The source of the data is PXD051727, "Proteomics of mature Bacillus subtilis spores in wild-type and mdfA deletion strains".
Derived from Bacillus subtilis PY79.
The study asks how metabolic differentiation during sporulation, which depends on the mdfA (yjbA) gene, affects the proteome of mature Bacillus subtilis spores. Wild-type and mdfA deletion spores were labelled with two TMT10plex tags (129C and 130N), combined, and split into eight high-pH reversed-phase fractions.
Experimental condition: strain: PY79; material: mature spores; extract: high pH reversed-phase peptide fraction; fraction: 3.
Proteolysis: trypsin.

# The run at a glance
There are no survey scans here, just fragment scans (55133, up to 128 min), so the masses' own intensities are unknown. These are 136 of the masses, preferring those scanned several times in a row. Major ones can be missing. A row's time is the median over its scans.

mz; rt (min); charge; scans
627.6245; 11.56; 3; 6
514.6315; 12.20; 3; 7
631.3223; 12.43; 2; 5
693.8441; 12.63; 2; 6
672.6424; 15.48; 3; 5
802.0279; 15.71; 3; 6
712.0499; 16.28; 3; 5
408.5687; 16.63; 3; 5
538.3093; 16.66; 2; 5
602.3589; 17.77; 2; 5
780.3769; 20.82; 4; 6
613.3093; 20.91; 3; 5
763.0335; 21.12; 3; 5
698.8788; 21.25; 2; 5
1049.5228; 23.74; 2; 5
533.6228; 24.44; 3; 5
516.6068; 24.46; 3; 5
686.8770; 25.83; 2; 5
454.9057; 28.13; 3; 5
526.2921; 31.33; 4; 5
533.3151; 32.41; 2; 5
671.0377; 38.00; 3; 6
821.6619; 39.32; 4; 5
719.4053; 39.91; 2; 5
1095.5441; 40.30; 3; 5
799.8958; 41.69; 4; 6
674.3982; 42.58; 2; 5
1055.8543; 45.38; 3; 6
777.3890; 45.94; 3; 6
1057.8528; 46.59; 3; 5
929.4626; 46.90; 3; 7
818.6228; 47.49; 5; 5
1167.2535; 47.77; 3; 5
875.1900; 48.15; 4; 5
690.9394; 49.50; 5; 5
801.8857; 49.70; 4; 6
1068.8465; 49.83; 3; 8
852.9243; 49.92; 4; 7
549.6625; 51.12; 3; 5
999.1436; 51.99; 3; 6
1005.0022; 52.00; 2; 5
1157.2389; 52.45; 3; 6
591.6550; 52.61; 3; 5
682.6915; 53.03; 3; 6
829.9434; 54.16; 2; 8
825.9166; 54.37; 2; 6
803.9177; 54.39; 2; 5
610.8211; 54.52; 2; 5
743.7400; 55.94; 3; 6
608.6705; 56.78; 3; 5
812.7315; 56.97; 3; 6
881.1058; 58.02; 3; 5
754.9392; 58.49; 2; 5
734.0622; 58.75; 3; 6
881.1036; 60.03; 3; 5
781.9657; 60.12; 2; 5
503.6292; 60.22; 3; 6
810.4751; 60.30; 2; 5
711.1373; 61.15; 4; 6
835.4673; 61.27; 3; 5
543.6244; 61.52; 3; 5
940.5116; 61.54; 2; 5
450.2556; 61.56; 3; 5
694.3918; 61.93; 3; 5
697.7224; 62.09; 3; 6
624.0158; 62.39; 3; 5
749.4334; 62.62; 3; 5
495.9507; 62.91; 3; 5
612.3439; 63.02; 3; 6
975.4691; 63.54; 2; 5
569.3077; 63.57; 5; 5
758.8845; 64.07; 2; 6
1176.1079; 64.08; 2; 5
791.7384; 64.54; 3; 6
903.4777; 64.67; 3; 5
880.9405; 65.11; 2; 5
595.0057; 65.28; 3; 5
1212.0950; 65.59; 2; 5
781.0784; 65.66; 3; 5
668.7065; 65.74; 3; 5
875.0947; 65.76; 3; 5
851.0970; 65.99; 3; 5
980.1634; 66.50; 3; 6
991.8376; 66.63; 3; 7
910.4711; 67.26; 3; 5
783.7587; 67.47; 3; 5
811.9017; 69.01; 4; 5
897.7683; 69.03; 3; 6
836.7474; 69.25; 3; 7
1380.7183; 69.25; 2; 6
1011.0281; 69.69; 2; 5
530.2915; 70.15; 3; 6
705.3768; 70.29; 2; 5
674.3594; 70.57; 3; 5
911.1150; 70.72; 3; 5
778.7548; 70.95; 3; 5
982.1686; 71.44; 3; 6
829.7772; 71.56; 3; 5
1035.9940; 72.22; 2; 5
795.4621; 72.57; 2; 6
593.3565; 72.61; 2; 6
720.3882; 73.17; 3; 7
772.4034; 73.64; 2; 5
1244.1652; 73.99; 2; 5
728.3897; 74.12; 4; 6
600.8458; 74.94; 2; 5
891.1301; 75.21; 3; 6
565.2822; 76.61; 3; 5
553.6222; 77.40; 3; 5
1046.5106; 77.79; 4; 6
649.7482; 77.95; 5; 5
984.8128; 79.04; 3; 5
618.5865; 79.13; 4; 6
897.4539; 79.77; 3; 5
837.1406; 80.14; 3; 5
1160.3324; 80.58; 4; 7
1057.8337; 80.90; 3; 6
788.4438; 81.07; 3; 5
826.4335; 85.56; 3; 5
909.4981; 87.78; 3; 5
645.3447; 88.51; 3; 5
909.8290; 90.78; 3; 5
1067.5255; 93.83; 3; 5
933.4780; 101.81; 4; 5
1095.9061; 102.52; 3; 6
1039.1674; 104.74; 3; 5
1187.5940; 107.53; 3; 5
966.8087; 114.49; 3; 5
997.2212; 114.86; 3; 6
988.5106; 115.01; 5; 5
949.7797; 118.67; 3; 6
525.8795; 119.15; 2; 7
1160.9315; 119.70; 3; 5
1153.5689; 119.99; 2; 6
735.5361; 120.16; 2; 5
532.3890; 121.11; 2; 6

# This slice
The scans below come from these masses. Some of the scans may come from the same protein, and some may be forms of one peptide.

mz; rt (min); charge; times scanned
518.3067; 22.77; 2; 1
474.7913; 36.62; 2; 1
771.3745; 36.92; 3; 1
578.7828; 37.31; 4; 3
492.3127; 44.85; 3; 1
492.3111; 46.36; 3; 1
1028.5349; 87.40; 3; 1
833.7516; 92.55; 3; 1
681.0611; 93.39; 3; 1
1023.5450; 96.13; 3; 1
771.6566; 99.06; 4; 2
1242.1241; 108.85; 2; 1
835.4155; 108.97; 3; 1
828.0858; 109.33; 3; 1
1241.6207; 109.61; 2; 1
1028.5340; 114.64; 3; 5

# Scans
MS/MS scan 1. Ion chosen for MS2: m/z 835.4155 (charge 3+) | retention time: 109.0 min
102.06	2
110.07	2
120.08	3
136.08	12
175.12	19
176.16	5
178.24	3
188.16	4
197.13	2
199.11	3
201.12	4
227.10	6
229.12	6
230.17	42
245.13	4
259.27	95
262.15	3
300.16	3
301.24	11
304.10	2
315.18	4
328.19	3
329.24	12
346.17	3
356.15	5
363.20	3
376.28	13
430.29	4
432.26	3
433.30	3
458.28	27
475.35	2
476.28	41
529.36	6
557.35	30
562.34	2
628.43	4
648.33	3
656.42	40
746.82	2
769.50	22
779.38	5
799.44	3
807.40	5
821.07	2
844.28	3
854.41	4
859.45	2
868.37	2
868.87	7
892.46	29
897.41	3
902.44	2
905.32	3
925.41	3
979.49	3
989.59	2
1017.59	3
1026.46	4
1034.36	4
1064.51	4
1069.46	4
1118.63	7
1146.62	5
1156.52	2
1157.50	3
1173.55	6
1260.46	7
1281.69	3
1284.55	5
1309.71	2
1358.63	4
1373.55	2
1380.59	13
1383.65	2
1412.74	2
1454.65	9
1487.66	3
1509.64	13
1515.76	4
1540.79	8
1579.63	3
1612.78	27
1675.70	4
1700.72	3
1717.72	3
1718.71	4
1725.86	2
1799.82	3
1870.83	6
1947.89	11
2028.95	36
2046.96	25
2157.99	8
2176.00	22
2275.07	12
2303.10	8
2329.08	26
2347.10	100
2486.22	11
Identified fragments: 175.12 -> y1 +R | 262.15 -> y2 +S | 363.20 -> y3 +T | 476.28 -> y4 +I | 648.33 -> y6 +GD | 779.38 -> y7 +M | 892.46 -> y8 +I | 1064.51 -> y10 +GD | 1509.64 -> y13 +E(na)YM | 868.37 -> y15++ +PE | 1947.89 -> y17 +VI | 2046.96 -> y18 +V | 2176.00 -> y19 +E | 329.24 -> b1 +(tmt)-V | 458.28 -> b2 +E | 557.35 -> b3 +V | 656.42 -> b4 +V | 769.50 -> b5 +I | 1146.62 -> b8 +PEE(na) | 1612.78 -> b12 | 1725.86 -> b13 +I | 2028.95 -> b16 +MGD | 245.13 -> y2-NH3 | 346.17 -> y3-NH3 | 1717.72 -> y15-H2O | 1718.71 -> y15-NH3 | 2157.99 -> y19-H2O | 301.24 -> a1 | 430.29 -> a2 | 529.36 -> a3 | 628.43 -> a4 | 1118.63 -> a8 | 199.11 -> int(PE-CO) | 201.12 -> int(EV-CO) | 227.10 -> int(PE) | 229.12 -> int(EV) | 304.10 -> int(MGD) | 328.19 -> int(EVV) | 102.06 -> imm. E | 136.08 -> imm. Y | 230.17 -> tag ion
Possible identities:
1. (tmt)-VEVVIPEEYMGDIMGDITSR, carrying a sodium ion in place of a proton (+21.982 Da) at an undetermined site 0.90
From: Elongation factor G (fusA, P80868)

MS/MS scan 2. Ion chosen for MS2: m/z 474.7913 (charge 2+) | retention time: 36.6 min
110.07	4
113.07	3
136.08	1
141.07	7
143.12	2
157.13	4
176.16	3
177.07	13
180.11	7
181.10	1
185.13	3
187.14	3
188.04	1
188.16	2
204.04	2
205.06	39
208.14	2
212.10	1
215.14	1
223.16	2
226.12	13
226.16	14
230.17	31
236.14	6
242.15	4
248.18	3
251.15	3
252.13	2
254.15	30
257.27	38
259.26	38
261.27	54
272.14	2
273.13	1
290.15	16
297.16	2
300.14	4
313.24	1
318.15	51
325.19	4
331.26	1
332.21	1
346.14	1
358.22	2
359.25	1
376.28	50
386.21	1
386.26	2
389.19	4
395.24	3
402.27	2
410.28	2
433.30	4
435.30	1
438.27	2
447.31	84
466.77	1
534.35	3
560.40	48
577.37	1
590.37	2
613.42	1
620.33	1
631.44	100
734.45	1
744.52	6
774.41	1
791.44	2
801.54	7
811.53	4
Identified fragments: 376.28 -> y1 +K(tmt) | 447.31 -> y2 +A | 560.40 -> y3 +L | 631.44 -> y4 +A | 744.52 -> y5 +I | 801.54 -> y6 +G | 205.06 -> b2 +M(ox)G | 318.15 -> b3 +I | 389.19 -> b4 +A | 359.25 -> y1-NH3 | 613.42 -> y4-H2O | 141.07 -> b2-CH4SO | 254.15 -> b3-CH4SO | 300.14 -> b3-H2O | 325.19 -> b4-CH4SO | 438.27 -> b5-CH4SO | 177.07 -> a2 | 290.15 -> a3 | 157.13 -> int(IA-CO) | 185.13 -> int(IA) | 242.15 -> int(GIA) | 230.17 -> tag ion
Possible identities:
1. M(ox)GIALAK(tmt) 0.99
From: Elongation factor G (fusA, P80868)

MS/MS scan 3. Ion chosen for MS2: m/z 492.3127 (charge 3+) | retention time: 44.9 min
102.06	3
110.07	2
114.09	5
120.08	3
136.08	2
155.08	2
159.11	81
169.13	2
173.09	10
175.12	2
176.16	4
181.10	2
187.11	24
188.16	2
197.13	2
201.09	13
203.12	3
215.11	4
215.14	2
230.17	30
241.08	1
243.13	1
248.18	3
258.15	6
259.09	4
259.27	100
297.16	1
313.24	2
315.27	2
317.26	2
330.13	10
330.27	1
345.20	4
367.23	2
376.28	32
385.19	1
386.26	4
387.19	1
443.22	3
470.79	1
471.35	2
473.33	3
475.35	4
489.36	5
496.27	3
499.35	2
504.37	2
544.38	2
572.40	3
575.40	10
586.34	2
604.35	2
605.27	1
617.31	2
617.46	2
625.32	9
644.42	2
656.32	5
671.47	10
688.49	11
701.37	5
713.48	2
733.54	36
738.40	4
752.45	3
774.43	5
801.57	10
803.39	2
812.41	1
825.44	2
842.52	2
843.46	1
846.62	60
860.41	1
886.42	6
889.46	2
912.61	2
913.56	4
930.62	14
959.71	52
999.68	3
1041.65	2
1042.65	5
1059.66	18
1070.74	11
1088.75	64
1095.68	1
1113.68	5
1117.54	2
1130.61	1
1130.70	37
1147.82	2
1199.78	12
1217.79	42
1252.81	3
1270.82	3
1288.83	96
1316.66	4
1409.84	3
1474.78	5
Identified fragments: 376.28 -> y1 +K(tmt) | 733.54 -> y2 +K(tmt) | 846.62 -> y3 +I | 959.71 -> y4 +I | 1088.75 -> y5 +E | 1217.79 -> y6 +E | 1288.83 -> y7 +A | 187.11 -> b2 +SV | 258.15 -> b3 +A | 387.19 -> b4 +E | 1070.74 -> y5-H2O | 1199.78 -> y6-H2O | 1270.82 -> y7-H2O | 159.11 -> a2 | 173.09 -> int(AE-CO) | 201.09 -> int(AE) | 215.14 -> int(EI-CO) | 241.08 -> int(EE-H2O) | 243.13 -> int(EI) | 259.09 -> int(EE) | 330.13 -> int(AEE) | 443.22 -> int(AEEI) | 471.35 -> int(IK(tmt)) | 713.48 -> int(EIIK(tmt)) | 102.06 -> imm. E | 230.17 -> tag ion
Possible identities:
1. SVAEEIIK(tmt)K(tmt) 0.99
From: Elongation factor G (fusA, P80868)

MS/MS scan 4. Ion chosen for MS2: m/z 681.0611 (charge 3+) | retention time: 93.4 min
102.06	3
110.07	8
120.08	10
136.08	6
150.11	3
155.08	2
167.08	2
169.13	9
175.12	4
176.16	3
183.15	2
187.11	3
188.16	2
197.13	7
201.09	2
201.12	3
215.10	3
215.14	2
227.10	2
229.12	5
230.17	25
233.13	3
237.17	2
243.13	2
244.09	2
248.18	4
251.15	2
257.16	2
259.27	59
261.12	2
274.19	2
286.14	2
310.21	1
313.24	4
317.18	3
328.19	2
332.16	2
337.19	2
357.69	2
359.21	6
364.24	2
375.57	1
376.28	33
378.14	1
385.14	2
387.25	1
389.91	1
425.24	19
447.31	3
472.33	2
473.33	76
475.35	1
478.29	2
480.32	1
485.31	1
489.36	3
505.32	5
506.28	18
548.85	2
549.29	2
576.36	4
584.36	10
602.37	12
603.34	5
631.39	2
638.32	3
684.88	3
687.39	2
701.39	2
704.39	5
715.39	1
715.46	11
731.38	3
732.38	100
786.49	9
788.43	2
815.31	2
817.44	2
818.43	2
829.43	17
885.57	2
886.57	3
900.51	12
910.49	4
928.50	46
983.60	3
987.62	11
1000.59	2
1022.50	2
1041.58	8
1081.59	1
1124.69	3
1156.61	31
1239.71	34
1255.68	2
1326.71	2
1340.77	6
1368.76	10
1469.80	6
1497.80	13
Identified fragments: 376.28 -> y1 +K(tmt) | 473.33 -> y2 +P | 237.17 -> y2++ | 602.37 -> y3 +E | 715.46 -> y4 +I | 786.49 -> y5 +A | 885.57 -> y6 +V | 1000.59 -> y7 +D | 359.21 -> b1 +(tmt)-E | 506.28 -> b2 +F | 603.34 -> b3 +P | 732.38 -> b4 +E | 829.43 -> b5 +P | 928.50 -> b6 +V | 1041.58 -> b7 +I | 1156.61 -> b8 +D | 1255.68 -> b9 +V | 1326.71 -> b10 +A | 584.36 -> y3-H2O | 910.49 -> b6-H2O | 478.29 -> a2 | 704.39 -> a4 | 900.51 -> a6 | 169.13 -> int(PV-CO) | 187.11 -> int(DV-CO) | 197.13 -> int(PV) | 201.12 -> int(ID-CO) | 215.10 -> int(DV) | 215.14 -> int(IE-CO) | 227.10 -> int(PE) | 229.12 -> int(ID) | 243.13 -> int(IE) | 286.14 -> int(DVA) | 310.21 -> int(PVI) | 328.19 -> int(VID) | 425.24 -> int(PVID) | 102.06 -> imm. E | 120.08 -> imm. F | 230.17 -> tag ion
Possible identities:
1. (tmt)-EFPEPVIDVAIEPK(tmt) 0.99
From: Elongation factor G (fusA, P80868)

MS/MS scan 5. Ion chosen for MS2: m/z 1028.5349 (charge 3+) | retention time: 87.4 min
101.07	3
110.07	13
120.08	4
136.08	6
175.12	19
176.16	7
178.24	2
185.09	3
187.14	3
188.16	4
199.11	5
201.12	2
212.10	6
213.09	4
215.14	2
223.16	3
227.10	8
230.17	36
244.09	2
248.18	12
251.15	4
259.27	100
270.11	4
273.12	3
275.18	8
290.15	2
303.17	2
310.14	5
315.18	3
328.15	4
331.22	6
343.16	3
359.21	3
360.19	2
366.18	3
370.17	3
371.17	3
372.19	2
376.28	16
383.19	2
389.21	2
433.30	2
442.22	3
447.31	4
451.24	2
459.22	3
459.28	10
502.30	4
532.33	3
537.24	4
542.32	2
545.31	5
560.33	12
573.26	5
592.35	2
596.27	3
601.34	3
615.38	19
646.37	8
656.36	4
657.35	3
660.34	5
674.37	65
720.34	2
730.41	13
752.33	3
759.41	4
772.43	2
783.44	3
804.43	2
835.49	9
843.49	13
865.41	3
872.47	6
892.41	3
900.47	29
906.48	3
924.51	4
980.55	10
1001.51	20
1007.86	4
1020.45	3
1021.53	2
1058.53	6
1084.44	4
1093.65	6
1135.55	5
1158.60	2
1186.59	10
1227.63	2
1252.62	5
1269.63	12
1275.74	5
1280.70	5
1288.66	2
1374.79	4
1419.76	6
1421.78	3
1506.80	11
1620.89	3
Identified fragments: 175.12 -> y1 +R | 290.15 -> y2 +D | 389.21 -> y3 +V | 502.30 -> y4 +I | 615.38 -> y5 +I | 730.41 -> y6 +D | 843.49 -> y7 +L | 980.55 -> y8 +H | 1093.65 -> y9 +L | 331.22 -> b1 +(tmt)-T | 459.28 -> b2 +Q | 560.33 -> b3 +T | 674.37 -> b4 +N | 900.47 -> b6 +PE | 1001.51 -> b7 +T | 1058.53 -> b8 +G | 1186.59 -> b9 +Q | 273.12 -> y2-NH3 | 372.19 -> y3-NH3 | 1419.76 -> y13-CH4SO | 1506.80 -> y14-CH4SO | 542.32 -> b3-H2O | 656.36 -> b4-H2O | 1269.63 -> b10-H2O | 532.33 -> a3 | 646.37 -> a4 | 872.47 -> a6 | 1158.60 -> a9 | 310.14 -> int(PET-H2O) | 328.15 -> int(PET) | 366.18 -> int(HLD) | 101.07 -> imm. Q | 110.07 -> imm. H | 230.17 -> tag ion
Possible identities:
1. (tmt)-TQTNPETGQTIISGM(ox)GELHLDIIVDR 0.99
From: Elongation factor G (fusA, P80868)

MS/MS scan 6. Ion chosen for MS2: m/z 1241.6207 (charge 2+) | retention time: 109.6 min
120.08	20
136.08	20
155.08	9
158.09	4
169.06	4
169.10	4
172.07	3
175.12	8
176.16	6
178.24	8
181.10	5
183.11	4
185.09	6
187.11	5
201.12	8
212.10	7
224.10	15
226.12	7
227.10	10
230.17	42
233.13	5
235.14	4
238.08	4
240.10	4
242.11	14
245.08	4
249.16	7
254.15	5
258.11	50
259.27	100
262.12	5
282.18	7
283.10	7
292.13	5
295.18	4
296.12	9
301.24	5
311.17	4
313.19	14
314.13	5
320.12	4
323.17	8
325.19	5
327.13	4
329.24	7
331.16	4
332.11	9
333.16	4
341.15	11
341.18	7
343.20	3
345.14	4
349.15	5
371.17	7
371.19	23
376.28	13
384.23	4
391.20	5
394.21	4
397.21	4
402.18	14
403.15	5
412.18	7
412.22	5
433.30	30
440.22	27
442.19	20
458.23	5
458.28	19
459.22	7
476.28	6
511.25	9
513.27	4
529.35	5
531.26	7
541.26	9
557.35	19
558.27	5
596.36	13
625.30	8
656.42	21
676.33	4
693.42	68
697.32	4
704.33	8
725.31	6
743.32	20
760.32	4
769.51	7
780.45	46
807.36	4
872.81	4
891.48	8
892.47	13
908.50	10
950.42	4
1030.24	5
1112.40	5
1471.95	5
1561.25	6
Relative to scan 1, the neutral mass is about 22.00 Da lighter. Recurring here: scan 1's b1, b2, b3, b4, b5, y1 and y4.
Identified fragments: 175.12 -> y1 +R | 476.28 -> y4 +ITS | 329.24 -> b1 +(tmt)-V | 458.28 -> b2 +E | 557.35 -> b3 +V | 656.42 -> b4 +V | 769.51 -> b5 +I | 158.09 -> y1-NH3 | 301.24 -> a1 | 529.35 -> a3 | 136.08 -> imm. Y | 230.17 -> tag ion
Possible identities:
1. (tmt)-VEVVIPEEYMGDIMGDITSR 0.90
From: Elongation factor G (fusA, P80868)

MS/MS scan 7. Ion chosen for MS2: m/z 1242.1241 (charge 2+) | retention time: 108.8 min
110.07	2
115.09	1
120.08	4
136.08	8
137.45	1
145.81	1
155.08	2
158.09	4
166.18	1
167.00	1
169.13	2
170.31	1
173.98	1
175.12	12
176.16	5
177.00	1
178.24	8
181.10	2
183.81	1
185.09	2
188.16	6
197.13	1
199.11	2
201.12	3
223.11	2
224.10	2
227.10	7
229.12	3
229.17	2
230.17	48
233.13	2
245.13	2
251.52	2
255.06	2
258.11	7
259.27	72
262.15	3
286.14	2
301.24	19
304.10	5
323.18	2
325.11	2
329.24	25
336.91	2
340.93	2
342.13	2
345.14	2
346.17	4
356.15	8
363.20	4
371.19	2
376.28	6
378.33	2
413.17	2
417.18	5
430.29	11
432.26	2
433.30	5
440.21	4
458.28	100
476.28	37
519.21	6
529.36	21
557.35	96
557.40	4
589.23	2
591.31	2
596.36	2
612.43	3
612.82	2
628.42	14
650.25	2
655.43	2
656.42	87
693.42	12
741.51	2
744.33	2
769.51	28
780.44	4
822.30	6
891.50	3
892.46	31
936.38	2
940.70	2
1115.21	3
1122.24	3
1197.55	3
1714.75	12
Identified fragments: 175.12 -> y1 +R | 262.15 -> y2 +S | 363.20 -> y3 +T | 476.28 -> y4 +I | 591.31 -> y5 +D | 892.46 -> y8 +IMG | 744.33 -> y13++ | 329.24 -> b1 +(tmt)-V | 458.28 -> b2 +E | 557.35 -> b3 +V | 656.42 -> b4 +V | 769.51 -> b5 +I | 158.09 -> y1-NH3 | 245.13 -> y2-NH3 | 346.17 -> y3-NH3 | 301.24 -> a1 | 430.29 -> a2 | 529.36 -> a3 | 628.42 -> a4 | 741.51 -> a5 | 199.11 -> int(PE-CO) | 201.12 -> int(EV-CO) | 227.10 -> int(PE) | 229.12 -> int(EV) | 286.14 -> int(GDI) | 304.10 -> int(MGD) | 356.15 -> int(PEE) | 417.18 -> int(MGDI) | 519.21 -> int(PEEY) | 650.25 -> int(PEEYM) | 136.08 -> imm. Y | 230.17 -> tag ion
Possible identities:
1. (tmt)-VEVVIPEEYMGDIMGDITSR as its M+1 isotope 0.99
From: Elongation factor G (fusA, P80868)

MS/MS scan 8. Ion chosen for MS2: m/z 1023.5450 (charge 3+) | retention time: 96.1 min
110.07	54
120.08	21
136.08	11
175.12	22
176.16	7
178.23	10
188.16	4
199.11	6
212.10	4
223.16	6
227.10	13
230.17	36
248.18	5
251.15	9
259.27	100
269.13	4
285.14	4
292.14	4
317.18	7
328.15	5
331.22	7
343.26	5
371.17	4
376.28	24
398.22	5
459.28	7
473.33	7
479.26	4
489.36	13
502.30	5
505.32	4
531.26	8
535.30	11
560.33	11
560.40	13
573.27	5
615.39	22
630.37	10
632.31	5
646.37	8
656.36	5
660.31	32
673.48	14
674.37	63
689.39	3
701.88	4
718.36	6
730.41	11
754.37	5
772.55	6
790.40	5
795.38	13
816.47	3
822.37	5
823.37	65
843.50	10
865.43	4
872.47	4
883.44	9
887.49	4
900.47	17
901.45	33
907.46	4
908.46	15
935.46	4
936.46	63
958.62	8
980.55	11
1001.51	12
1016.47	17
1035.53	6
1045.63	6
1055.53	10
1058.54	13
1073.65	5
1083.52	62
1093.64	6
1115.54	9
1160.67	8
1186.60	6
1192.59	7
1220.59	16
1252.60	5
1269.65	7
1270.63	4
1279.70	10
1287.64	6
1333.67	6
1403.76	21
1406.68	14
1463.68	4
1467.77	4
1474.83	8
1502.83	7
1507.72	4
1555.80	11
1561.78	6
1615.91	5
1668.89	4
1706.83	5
Identified fragments: 175.12 -> y1 +R | 502.30 -> y4 +IVD | 615.39 -> y5 +I | 730.41 -> y6 +D | 843.50 -> y7 +L | 980.55 -> y8 +H | 1093.64 -> y9 +L | 1279.70 -> y11 +GE | 1467.77 -> y13 +GM | 331.22 -> b1 +(tmt)-T | 459.28 -> b2 +Q | 560.33 -> b3 +T | 674.37 -> b4 +N | 900.47 -> b6 +PE | 1001.51 -> b7 +T | 1058.54 -> b8 +G | 1186.60 -> b9 +Q | 1287.64 -> b10 +T | 656.36 -> b4-H2O | 883.44 -> b6-NH3 | 646.37 -> a4 | 872.47 -> a6 | 328.15 -> int(PET) | 479.26 -> int(LHLD) | 110.07 -> imm. H | 230.17 -> tag ion
Possible identities:
1. (tmt)-TQTNPETGQTIISGMGELHLDIIVDR as its M+1 isotope 0.90
From: Elongation factor G (fusA, P80868)

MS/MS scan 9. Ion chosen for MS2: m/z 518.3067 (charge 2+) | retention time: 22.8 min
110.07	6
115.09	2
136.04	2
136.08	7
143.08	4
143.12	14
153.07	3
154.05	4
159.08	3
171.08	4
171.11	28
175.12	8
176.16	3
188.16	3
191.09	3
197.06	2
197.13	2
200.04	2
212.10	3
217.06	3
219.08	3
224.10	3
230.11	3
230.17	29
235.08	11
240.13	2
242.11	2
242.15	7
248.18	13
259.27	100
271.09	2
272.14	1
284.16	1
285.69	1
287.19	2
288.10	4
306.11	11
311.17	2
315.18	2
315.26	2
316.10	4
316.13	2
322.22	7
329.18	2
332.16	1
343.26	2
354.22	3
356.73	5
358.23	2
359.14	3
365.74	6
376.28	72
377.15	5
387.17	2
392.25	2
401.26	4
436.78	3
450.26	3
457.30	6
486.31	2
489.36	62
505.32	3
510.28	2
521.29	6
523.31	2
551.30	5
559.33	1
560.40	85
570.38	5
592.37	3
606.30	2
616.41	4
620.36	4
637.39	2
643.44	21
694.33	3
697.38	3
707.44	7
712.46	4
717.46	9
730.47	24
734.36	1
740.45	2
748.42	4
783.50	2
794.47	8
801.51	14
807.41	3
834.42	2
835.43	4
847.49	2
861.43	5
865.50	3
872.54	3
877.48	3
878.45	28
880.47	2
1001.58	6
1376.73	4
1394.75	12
Identified fragments: 376.28 -> y1 +K(tmt) | 489.36 -> y2 +L | 560.40 -> y3 +A | 707.44 -> y4 +M(ox) | 354.22 -> y4++ | 794.47 -> y5 +S | 865.50 -> y6 +A | 171.11 -> b2 +VA | 242.15 -> b3 +A | 329.18 -> b4 +S | 643.44 -> y4-CH4SO | 322.22 -> y4-CH4SO++ | 730.47 -> y5-CH4SO | 801.51 -> y6-CH4SO | 847.49 -> y6-H2O | 872.54 -> y7-CH4SO | 311.17 -> b4-H2O | 143.12 -> a2 | 486.31 -> p-CH4SO++ | 212.10 -> int(AAS-H2O) | 230.11 -> int(AAS) | 288.10 -> int(ASM(ox)-H2O) | 306.11 -> int(ASM(ox)) | 332.16 -> int(M(ox)AL) | 377.15 -> int(AASM(ox)) | 230.17 -> tag ion
Possible identities:
1. VAASM(ox)ALK(tmt) 0.99
From: Elongation factor G (fusA, P80868)

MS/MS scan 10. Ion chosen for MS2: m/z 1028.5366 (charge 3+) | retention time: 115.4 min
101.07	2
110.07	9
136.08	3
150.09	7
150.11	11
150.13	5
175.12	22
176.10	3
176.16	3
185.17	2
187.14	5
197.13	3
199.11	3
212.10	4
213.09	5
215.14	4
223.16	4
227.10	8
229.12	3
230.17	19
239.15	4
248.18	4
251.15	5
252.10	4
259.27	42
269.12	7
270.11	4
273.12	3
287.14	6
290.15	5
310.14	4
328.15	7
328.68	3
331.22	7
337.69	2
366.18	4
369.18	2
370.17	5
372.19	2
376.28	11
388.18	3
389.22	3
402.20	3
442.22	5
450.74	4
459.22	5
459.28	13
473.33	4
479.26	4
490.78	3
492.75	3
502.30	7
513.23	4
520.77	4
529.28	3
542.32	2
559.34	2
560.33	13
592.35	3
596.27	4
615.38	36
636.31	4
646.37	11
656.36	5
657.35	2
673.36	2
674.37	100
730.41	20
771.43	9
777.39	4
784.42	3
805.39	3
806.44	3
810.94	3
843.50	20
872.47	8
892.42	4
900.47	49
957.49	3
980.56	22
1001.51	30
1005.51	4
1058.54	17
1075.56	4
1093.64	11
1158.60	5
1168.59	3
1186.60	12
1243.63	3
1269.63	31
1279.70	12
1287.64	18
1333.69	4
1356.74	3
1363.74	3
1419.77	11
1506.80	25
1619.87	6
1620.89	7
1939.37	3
Same precursor as scan 5, but 28 min later. The peaks in common include that scan's y2, y3, y4, y5, y6, y7, y8 and y9.
Identified fragments: 175.12 -> y1 +R | 290.15 -> y2 +D | 389.22 -> y3 +V | 502.30 -> y4 +I | 615.38 -> y5 +I | 730.41 -> y6 +D | 843.50 -> y7 +L | 980.56 -> y8 +H | 490.78 -> y8++ | 1093.64 -> y9 +L | 1279.70 -> y11 +GE | 331.22 -> b1 +(tmt)-T | 459.28 -> b2 +Q | 560.33 -> b3 +T | 674.37 -> b4 +N | 771.43 -> b5 +P | 900.47 -> b6 +E | 1001.51 -> b7 +T | 1058.54 -> b8 +G | 1186.60 -> b9 +Q | 1287.64 -> b10 +T | 273.12 -> y2-NH3 | 372.19 -> y3-NH3 | 1419.77 -> y13-CH4SO | 1506.80 -> y14-CH4SO | 777.39 -> y14-NH3++ | 1619.87 -> y15-CH4SO | 542.32 -> b3-H2O | 656.36 -> b4-H2O | 657.35 -> b4-NH3 | 1168.59 -> b9-H2O | 1269.63 -> b10-H2O | 646.37 -> a4 | 872.47 -> a6 | 1158.60 -> a9 | 187.14 -> int(TI-CO) | 197.13 -> int(TI-H2O) | 199.11 -> int(PE-CO) | 212.10 -> int(NP) | 215.14 -> int(TI) | 223.16 -> int(LH-CO) | 227.10 -> int(PE) | 229.12 -> int(LD) | 251.15 -> int(LH) | 269.12 -> int(TGQ-H2O) | 287.14 -> int(TGQ) | 310.14 -> int(PET-H2O) | 328.15 -> int(PET) | 366.18 -> int(HLD) | 388.18 -> int(TGQT) | 479.26 -> int(LHLD) | 513.23 -> int(PETGQ) | 101.07 -> imm. Q | 110.07 -> imm. H | 230.17 -> tag ion
Possible identities:
1. (tmt)-TQTNPETGQTIISGM(ox)GELHLDIIVDR 0.99
From: Elongation factor G (fusA, P80868)

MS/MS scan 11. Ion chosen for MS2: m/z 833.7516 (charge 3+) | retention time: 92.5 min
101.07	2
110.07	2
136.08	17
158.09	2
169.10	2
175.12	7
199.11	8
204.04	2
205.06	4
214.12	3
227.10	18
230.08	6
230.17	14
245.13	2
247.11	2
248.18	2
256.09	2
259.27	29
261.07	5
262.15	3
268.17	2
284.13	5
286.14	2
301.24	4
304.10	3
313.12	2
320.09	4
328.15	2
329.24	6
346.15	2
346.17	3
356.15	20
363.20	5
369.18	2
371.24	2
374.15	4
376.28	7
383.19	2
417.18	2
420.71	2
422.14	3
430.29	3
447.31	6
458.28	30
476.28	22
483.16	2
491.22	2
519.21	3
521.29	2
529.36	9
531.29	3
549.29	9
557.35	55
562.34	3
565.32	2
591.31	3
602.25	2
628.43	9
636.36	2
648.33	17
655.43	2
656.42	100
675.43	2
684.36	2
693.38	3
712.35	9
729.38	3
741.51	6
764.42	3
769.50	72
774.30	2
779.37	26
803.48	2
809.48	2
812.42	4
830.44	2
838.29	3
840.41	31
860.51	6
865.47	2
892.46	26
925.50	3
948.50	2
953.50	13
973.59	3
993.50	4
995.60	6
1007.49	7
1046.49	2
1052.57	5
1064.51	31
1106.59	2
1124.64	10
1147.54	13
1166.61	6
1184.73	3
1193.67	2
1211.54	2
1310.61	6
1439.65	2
Identified fragments: 175.12 -> y1 +R | 262.15 -> y2 +S | 363.20 -> y3 +T | 476.28 -> y4 +I | 591.31 -> y5 +D | 648.33 -> y6 +G | 779.37 -> y7 +M | 892.46 -> y8 +I | 1007.49 -> y9 +D | 1064.51 -> y10 +G | 1211.54 -> y11 +M(ox) | 329.24 -> b1 +(tmt)-V | 458.28 -> b2 +E | 557.35 -> b3 +V | 656.42 -> b4 +V | 769.50 -> b5 +I | 995.60 -> b7 +PE | 1124.64 -> b8 +E | 158.09 -> y1-NH3 | 245.13 -> y2-NH3 | 346.17 -> y3-NH3 | 1046.49 -> y10-H2O | 1147.54 -> y11-CH4SO | 1310.61 -> y12-CH4SO | 1439.65 -> y13-CH4SO | 301.24 -> a1 | 430.29 -> a2 | 529.36 -> a3 | 628.43 -> a4 | 741.51 -> a5 | 199.11 -> int(PE-CO) | 205.06 -> int(M(ox)G) | 227.10 -> int(PE) | 286.14 -> int(GDI) | 304.10 -> int(MGD) | 320.09 -> int(M(ox)GD) | 356.15 -> int(PEE) | 417.18 -> int(GDIM) | 483.16 -> int(YM(ox)GD) | 519.21 -> int(PEEY) | 136.08 -> imm. Y | 230.17 -> tag ion
Possible identities:
1. (tmt)-VEVVIPEEYM(ox)GDIMGDITSR as its M+1 isotope 0.99
From: Elongation factor G (fusA, P80868)

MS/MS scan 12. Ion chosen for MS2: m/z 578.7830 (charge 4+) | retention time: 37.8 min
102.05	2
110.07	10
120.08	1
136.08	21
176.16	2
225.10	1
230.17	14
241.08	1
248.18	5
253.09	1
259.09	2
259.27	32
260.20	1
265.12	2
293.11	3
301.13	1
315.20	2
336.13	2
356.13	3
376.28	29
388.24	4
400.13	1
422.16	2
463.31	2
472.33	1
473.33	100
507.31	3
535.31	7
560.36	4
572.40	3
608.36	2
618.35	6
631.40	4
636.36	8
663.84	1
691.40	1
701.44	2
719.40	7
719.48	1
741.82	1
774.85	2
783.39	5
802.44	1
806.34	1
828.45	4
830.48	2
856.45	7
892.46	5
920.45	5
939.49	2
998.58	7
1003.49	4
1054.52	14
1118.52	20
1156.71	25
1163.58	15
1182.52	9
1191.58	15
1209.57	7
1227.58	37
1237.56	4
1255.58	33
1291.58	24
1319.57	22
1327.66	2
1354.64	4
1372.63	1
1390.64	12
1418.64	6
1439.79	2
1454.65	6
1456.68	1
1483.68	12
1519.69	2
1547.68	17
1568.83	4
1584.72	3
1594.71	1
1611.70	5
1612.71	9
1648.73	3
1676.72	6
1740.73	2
Identified fragments: 376.28 -> y1 +K(tmt) | 473.33 -> y2 +P | 572.40 -> y3 +V | 701.44 -> y4 +E | 830.48 -> y5 +E | 388.24 -> b2 +(tmt)-GT | 535.31 -> b3 +F | 636.36 -> b4 +T | 783.39 -> b5 +M(ox) | 920.45 -> b6 +H | 1182.52 -> b8 +M(ox)D | 1319.57 -> b9 +H | 741.82 -> b10++ +Y | 806.34 -> b11++ +E | 1740.73 -> b12 +E | 618.35 -> b4-H2O | 719.40 -> b5-CH4SO | 856.45 -> b6-CH4SO | 1003.49 -> b7-CH4SO | 1118.52 -> b8-CH4SO | 1255.58 -> b9-CH4SO | 1418.64 -> b10-CH4SO | 1547.68 -> b11-CH4SO | 1676.72 -> b12-CH4SO | 507.31 -> a3 | 608.36 -> a4 | 892.46 -> a6 | 1291.58 -> a9 | 400.13 -> int(HM(ox)D) | 422.16 -> int(YEE) | 102.05 -> imm. E | 110.07 -> imm. H | 120.08 -> imm. F | 136.08 -> imm. Y | 230.17 -> tag ion
Possible identities:
1. (tmt)-GTFTM(ox)HM(ox)DHYEEVPK(tmt) 0.99
From: Elongation factor G (fusA, P80868)

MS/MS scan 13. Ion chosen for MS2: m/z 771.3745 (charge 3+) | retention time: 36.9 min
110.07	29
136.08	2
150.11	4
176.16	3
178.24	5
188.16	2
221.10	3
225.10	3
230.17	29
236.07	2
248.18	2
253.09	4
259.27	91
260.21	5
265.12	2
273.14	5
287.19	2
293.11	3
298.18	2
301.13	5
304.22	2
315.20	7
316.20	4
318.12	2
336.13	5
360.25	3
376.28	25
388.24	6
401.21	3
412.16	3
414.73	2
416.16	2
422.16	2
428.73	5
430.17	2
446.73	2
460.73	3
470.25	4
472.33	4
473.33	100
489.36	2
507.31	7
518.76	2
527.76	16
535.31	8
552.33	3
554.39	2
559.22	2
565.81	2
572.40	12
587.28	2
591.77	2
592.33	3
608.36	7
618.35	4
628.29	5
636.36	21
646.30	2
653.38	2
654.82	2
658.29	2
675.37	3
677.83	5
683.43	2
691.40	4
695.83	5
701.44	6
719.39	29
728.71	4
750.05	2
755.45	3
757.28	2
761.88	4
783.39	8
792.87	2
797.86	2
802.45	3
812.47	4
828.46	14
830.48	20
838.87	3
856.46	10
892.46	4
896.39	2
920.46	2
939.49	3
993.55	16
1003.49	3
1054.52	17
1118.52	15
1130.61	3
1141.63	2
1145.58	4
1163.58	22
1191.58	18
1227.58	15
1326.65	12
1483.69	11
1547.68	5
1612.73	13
The same neutral mass as scan 12, in a different charge state. Shared peaks include scan 12's b4, b5, b6, y1, y2, y3, y4 and y5.
Identified fragments: 376.28 -> y1 +K(tmt) | 473.33 -> y2 +P | 572.40 -> y3 +V | 701.44 -> y4 +E | 830.48 -> y5 +E | 993.55 -> y6 +Y | 1130.61 -> y7 +H | 565.81 -> y7++ | 287.19 -> b1 +(tmt)-G | 388.24 -> b2 +T | 535.31 -> b3 +F | 636.36 -> b4 +T | 783.39 -> b5 +M(ox) | 920.46 -> b6 +H | 460.73 -> b6++ | 591.77 -> b8++ +M(ox)D | 554.39 -> y3-H2O | 683.43 -> y4-H2O | 812.47 -> y5-H2O | 618.35 -> b4-H2O | 719.39 -> b5-CH4SO | 856.46 -> b6-CH4SO | 1003.49 -> b7-CH4SO | 1118.52 -> b8-CH4SO | 1547.68 -> b11-CH4SO | 360.25 -> a2 | 507.31 -> a3 | 608.36 -> a4 | 892.46 -> a6 | 750.05 -> p-CH4SO+++ | 412.16 -> int(HYE-H2O) | 416.16 -> int(DHY) | 422.16 -> int(YEE) | 430.17 -> int(HYE) | 559.22 -> int(HYEE) | 110.07 -> imm. H | 136.08 -> imm. Y | 230.17 -> tag ion
Possible identities:
1. (tmt)-GTFTM(ox)HM(ox)DHYEEVPK(tmt) 0.99
From: Elongation factor G (fusA, P80868)

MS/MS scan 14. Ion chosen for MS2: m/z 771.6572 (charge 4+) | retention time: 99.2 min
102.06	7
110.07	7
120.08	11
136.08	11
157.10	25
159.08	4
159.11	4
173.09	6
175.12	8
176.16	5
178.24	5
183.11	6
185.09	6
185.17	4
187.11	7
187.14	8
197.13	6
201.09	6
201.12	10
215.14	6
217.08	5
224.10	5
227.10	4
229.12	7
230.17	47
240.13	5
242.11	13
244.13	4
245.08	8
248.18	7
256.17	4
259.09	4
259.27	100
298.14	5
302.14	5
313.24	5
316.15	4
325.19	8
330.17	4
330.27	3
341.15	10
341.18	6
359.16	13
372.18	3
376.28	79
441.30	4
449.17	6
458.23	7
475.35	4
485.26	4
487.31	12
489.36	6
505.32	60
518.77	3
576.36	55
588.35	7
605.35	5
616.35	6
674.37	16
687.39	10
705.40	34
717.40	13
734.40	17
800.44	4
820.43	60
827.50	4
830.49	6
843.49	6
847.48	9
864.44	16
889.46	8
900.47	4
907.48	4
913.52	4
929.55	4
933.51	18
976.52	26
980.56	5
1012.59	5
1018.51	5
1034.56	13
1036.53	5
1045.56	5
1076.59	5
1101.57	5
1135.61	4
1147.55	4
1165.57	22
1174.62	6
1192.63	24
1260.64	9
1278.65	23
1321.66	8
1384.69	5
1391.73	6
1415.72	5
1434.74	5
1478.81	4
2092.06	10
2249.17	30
The same neutral mass as scan 10, in a different charge state, but 16 min earlier. The peaks in common include scan 10's b4, b6, y1, y7 and y8.
Identified fragments: 175.12 -> y1 +R | 843.49 -> y7 | 980.56 -> y8 +H | 674.37 -> b4 | 900.47 -> b6 +PE | 2249.17 -> y21-CH4SO | 102.06 -> imm. E | 110.07 -> imm. H | 230.17 -> tag ion
Possible identities:
1. (tmt)-TQTNPETGQTIISGM(ox)GELHLDIIVDR 0.55
From: Elongation factor G (fusA, P80868), if the peptide is right

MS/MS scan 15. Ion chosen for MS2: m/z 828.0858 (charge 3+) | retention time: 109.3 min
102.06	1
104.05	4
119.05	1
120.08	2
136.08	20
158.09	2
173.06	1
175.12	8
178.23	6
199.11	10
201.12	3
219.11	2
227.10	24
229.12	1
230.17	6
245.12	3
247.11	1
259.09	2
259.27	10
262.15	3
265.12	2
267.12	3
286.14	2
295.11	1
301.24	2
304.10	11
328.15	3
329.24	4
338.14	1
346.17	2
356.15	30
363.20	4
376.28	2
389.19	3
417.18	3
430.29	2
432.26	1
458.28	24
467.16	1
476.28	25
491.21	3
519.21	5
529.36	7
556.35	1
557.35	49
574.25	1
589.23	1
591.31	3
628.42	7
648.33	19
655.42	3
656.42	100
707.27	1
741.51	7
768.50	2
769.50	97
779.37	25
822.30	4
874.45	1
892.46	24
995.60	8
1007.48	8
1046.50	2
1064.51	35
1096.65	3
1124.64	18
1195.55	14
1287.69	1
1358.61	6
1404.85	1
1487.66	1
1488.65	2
The same neutral mass as scan 6, at another charge and at about the same time. Shared peaks include that scan's b1, b2, b3, b4, b5, y1 and y4.
Identified fragments: 175.12 -> y1 +R | 262.15 -> y2 +S | 363.20 -> y3 +T | 476.28 -> y4 +I | 591.31 -> y5 +D | 648.33 -> y6 +G | 779.37 -> y7 +M | 892.46 -> y8 +I | 1007.48 -> y9 +D | 1064.51 -> y10 +G | 1195.55 -> y11 +M | 1358.61 -> y12 +Y | 1487.66 -> y13 +E | 329.24 -> b1 +(tmt)-V | 458.28 -> b2 +E | 557.35 -> b3 +V | 656.42 -> b4 +V | 769.50 -> b5 +I | 995.60 -> b7 +PE | 1124.64 -> b8 +E | 158.09 -> y1-NH3 | 245.12 -> y2-NH3 | 346.17 -> y3-NH3 | 874.45 -> y8-H2O | 1046.50 -> y10-H2O | 301.24 -> a1 | 430.29 -> a2 | 529.36 -> a3 | 628.42 -> a4 | 741.51 -> a5 | 1096.65 -> a8 | 173.06 -> int(GD) | 199.11 -> int(PE-CO) | 201.12 -> int(EV-CO) | 227.10 -> int(PE) | 229.12 -> int(EV) | 259.09 -> int(EE) | 267.12 -> int(YM-CO) | 286.14 -> int(GDI) | 295.11 -> int(YM) | 304.10 -> int(MGD) | 338.14 -> int(PEE-H2O) | 356.15 -> int(PEE) | 417.18 -> int(MGDI) | 467.16 -> int(YMGD) | 519.21 -> int(PEEY) | 707.27 -> int(PEEYMG) | 102.06 -> imm. E | 104.05 -> imm. M | 136.08 -> imm. Y | 230.17 -> tag ion
Possible identities:
1. (tmt)-VEVVIPEEYMGDIMGDITSR 0.99
From: Elongation factor G (fusA, P80868)

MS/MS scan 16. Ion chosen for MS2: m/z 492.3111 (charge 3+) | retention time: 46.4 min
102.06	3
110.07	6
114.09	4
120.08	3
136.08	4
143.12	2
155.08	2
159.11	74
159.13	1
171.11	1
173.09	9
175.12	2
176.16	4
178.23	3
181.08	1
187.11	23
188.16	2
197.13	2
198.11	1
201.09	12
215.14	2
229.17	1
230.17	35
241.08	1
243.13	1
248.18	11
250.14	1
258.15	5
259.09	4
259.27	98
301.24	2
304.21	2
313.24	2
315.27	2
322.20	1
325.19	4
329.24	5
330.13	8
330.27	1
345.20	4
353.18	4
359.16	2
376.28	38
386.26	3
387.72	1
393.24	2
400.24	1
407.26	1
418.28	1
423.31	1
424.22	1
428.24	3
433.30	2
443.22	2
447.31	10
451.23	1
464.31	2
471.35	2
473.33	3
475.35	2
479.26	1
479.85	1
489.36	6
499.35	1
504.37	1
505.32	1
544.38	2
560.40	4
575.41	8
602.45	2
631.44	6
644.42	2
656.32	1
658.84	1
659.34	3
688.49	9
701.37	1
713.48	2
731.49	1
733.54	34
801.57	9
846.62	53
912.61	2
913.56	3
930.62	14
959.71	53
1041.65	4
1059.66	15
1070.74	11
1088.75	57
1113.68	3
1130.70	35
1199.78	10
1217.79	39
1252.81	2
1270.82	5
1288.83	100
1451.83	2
Same precursor as scan 3, but 2 min later. Recurring here: that scan's b3, y1, y2, y3, y4, y5, y6 and y7.
Identified fragments: 376.28 -> y1 +K(tmt) | 733.54 -> y2 +K(tmt) | 846.62 -> y3 +I | 959.71 -> y4 +I | 1088.75 -> y5 +E | 1217.79 -> y6 +E | 1288.83 -> y7 +A | 187.11 -> b2 +SV | 258.15 -> b3 +A | 1070.74 -> y5-H2O | 1199.78 -> y6-H2O | 1270.82 -> y7-H2O | 159.11 -> a2 | 143.12 -> int(VA-CO) | 171.11 -> int(VA) | 173.09 -> int(AE-CO) | 201.09 -> int(AE) | 215.14 -> int(EI-CO) | 241.08 -> int(EE-H2O) | 243.13 -> int(EI) | 259.09 -> int(EE) | 330.13 -> int(AEE) | 443.22 -> int(AEEI) | 471.35 -> int(IK(tmt)) | 713.48 -> int(EIIK(tmt)) | 102.06 -> imm. E | 230.17 -> tag ion
Possible identities:
1. SVAEEIIK(tmt)K(tmt) 0.99
From: Elongation factor G (fusA, P80868)

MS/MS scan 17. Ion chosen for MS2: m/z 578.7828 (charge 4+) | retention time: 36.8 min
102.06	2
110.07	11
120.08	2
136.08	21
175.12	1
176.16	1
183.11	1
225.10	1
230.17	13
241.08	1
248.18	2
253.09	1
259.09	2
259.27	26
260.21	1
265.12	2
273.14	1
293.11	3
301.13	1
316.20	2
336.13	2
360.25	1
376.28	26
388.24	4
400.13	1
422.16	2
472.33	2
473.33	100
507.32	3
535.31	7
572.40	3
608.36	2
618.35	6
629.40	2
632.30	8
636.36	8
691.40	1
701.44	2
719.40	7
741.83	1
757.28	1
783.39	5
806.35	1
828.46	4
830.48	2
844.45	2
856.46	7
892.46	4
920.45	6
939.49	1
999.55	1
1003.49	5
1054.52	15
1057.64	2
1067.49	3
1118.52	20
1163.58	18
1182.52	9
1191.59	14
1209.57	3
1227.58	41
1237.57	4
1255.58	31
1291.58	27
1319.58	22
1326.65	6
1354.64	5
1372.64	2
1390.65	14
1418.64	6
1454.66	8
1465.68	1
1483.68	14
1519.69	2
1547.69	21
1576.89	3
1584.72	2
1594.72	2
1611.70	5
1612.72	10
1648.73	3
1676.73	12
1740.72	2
The same neutral mass as scan 13, at another charge and at about the same time. Shared peaks include scan 13's b4, b5, b6, y1, y2, y3, y4 and y5.
Identified fragments: 376.28 -> y1 +K(tmt) | 473.33 -> y2 +P | 572.40 -> y3 +V | 701.44 -> y4 +E | 830.48 -> y5 +E | 388.24 -> b2 +(tmt)-GT | 535.31 -> b3 +F | 636.36 -> b4 +T | 783.39 -> b5 +M(ox) | 920.45 -> b6 +H | 1067.49 -> b7 +M(ox) | 1182.52 -> b8 +D | 1319.58 -> b9 +H | 741.83 -> b10++ +Y | 806.35 -> b11++ +E | 1740.72 -> b12 +E | 618.35 -> b4-H2O | 719.40 -> b5-CH4SO | 856.46 -> b6-CH4SO | 1003.49 -> b7-CH4SO | 1118.52 -> b8-CH4SO | 1255.58 -> b9-CH4SO | 1418.64 -> b10-CH4SO | 1547.69 -> b11-CH4SO | 1676.73 -> b12-CH4SO | 360.25 -> a2 | 507.32 -> a3 | 608.36 -> a4 | 892.46 -> a6 | 1291.58 -> a9 | 225.10 -> int(DH-CO) | 241.08 -> int(EE-H2O) | 253.09 -> int(DH) | 259.09 -> int(EE) | 265.12 -> int(YE-CO) | 273.14 -> int(HY-CO) | 293.11 -> int(YE) | 301.13 -> int(HY) | 400.13 -> int(HM(ox)D) | 422.16 -> int(YEE) | 102.06 -> imm. E | 110.07 -> imm. H | 120.08 -> imm. F | 136.08 -> imm. Y | 230.17 -> tag ion
Possible identities:
1. (tmt)-GTFTM(ox)HM(ox)DHYEEVPK(tmt) 0.99
From: Elongation factor G (fusA, P80868)

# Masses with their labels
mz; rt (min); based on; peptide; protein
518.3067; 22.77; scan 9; VAASM(ox)ALK(tmt); fusA
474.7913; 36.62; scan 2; M(ox)GIALAK(tmt); fusA
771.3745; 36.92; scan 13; (tmt)-GTFTM(ox)HM(ox)DHYEEVPK(tmt); fusA
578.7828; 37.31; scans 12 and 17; (tmt)-GTFTM(ox)HM(ox)DHYEEVPK(tmt); fusA
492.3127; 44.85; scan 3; SVAEEIIK(tmt)K(tmt); fusA
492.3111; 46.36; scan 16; SVAEEIIK(tmt)K(tmt); fusA
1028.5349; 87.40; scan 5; (tmt)-TQTNPETGQTIISGM(ox)GELHLDIIVDR; fusA
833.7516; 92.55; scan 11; (tmt)-VEVVIPEEYM(ox)GDIMGDITSR as its M+1 isotope; fusA
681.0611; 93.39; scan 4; (tmt)-EFPEPVIDVAIEPK(tmt); fusA
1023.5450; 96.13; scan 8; (tmt)-TQTNPETGQTIISGMGELHLDIIVDR as its M+1 isotope; fusA
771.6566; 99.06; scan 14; (tmt)-TQTNPETGQTIISGM(ox)GELHLDIIVDR (uncertain); fusA, if the peptide is right
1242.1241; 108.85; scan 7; (tmt)-VEVVIPEEYMGDIMGDITSR as its M+1 isotope; fusA
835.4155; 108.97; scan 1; (tmt)-VEVVIPEEYMGDIMGDITSR + a sodium ion in place of a proton (+21.982 Da) (site open); fusA
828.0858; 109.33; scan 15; (tmt)-VEVVIPEEYMGDIMGDITSR; fusA
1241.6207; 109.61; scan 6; (tmt)-VEVVIPEEYMGDIMGDITSR; fusA
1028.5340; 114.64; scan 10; (tmt)-TQTNPETGQTIISGM(ox)GELHLDIIVDR; fusA

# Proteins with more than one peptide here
- Scans 1, 2, 3, 4, 5, 6, 7, 8, 9, 10, 11, 12, 13, 15, 16 and 17: 7 peptides of Elongation factor G (fusA, P80868). These scans cover residues 401-414, 422-428, 438-463, 582-589, 606-625 and 665-688 of its 692 residues. Scan 14 may belong here too.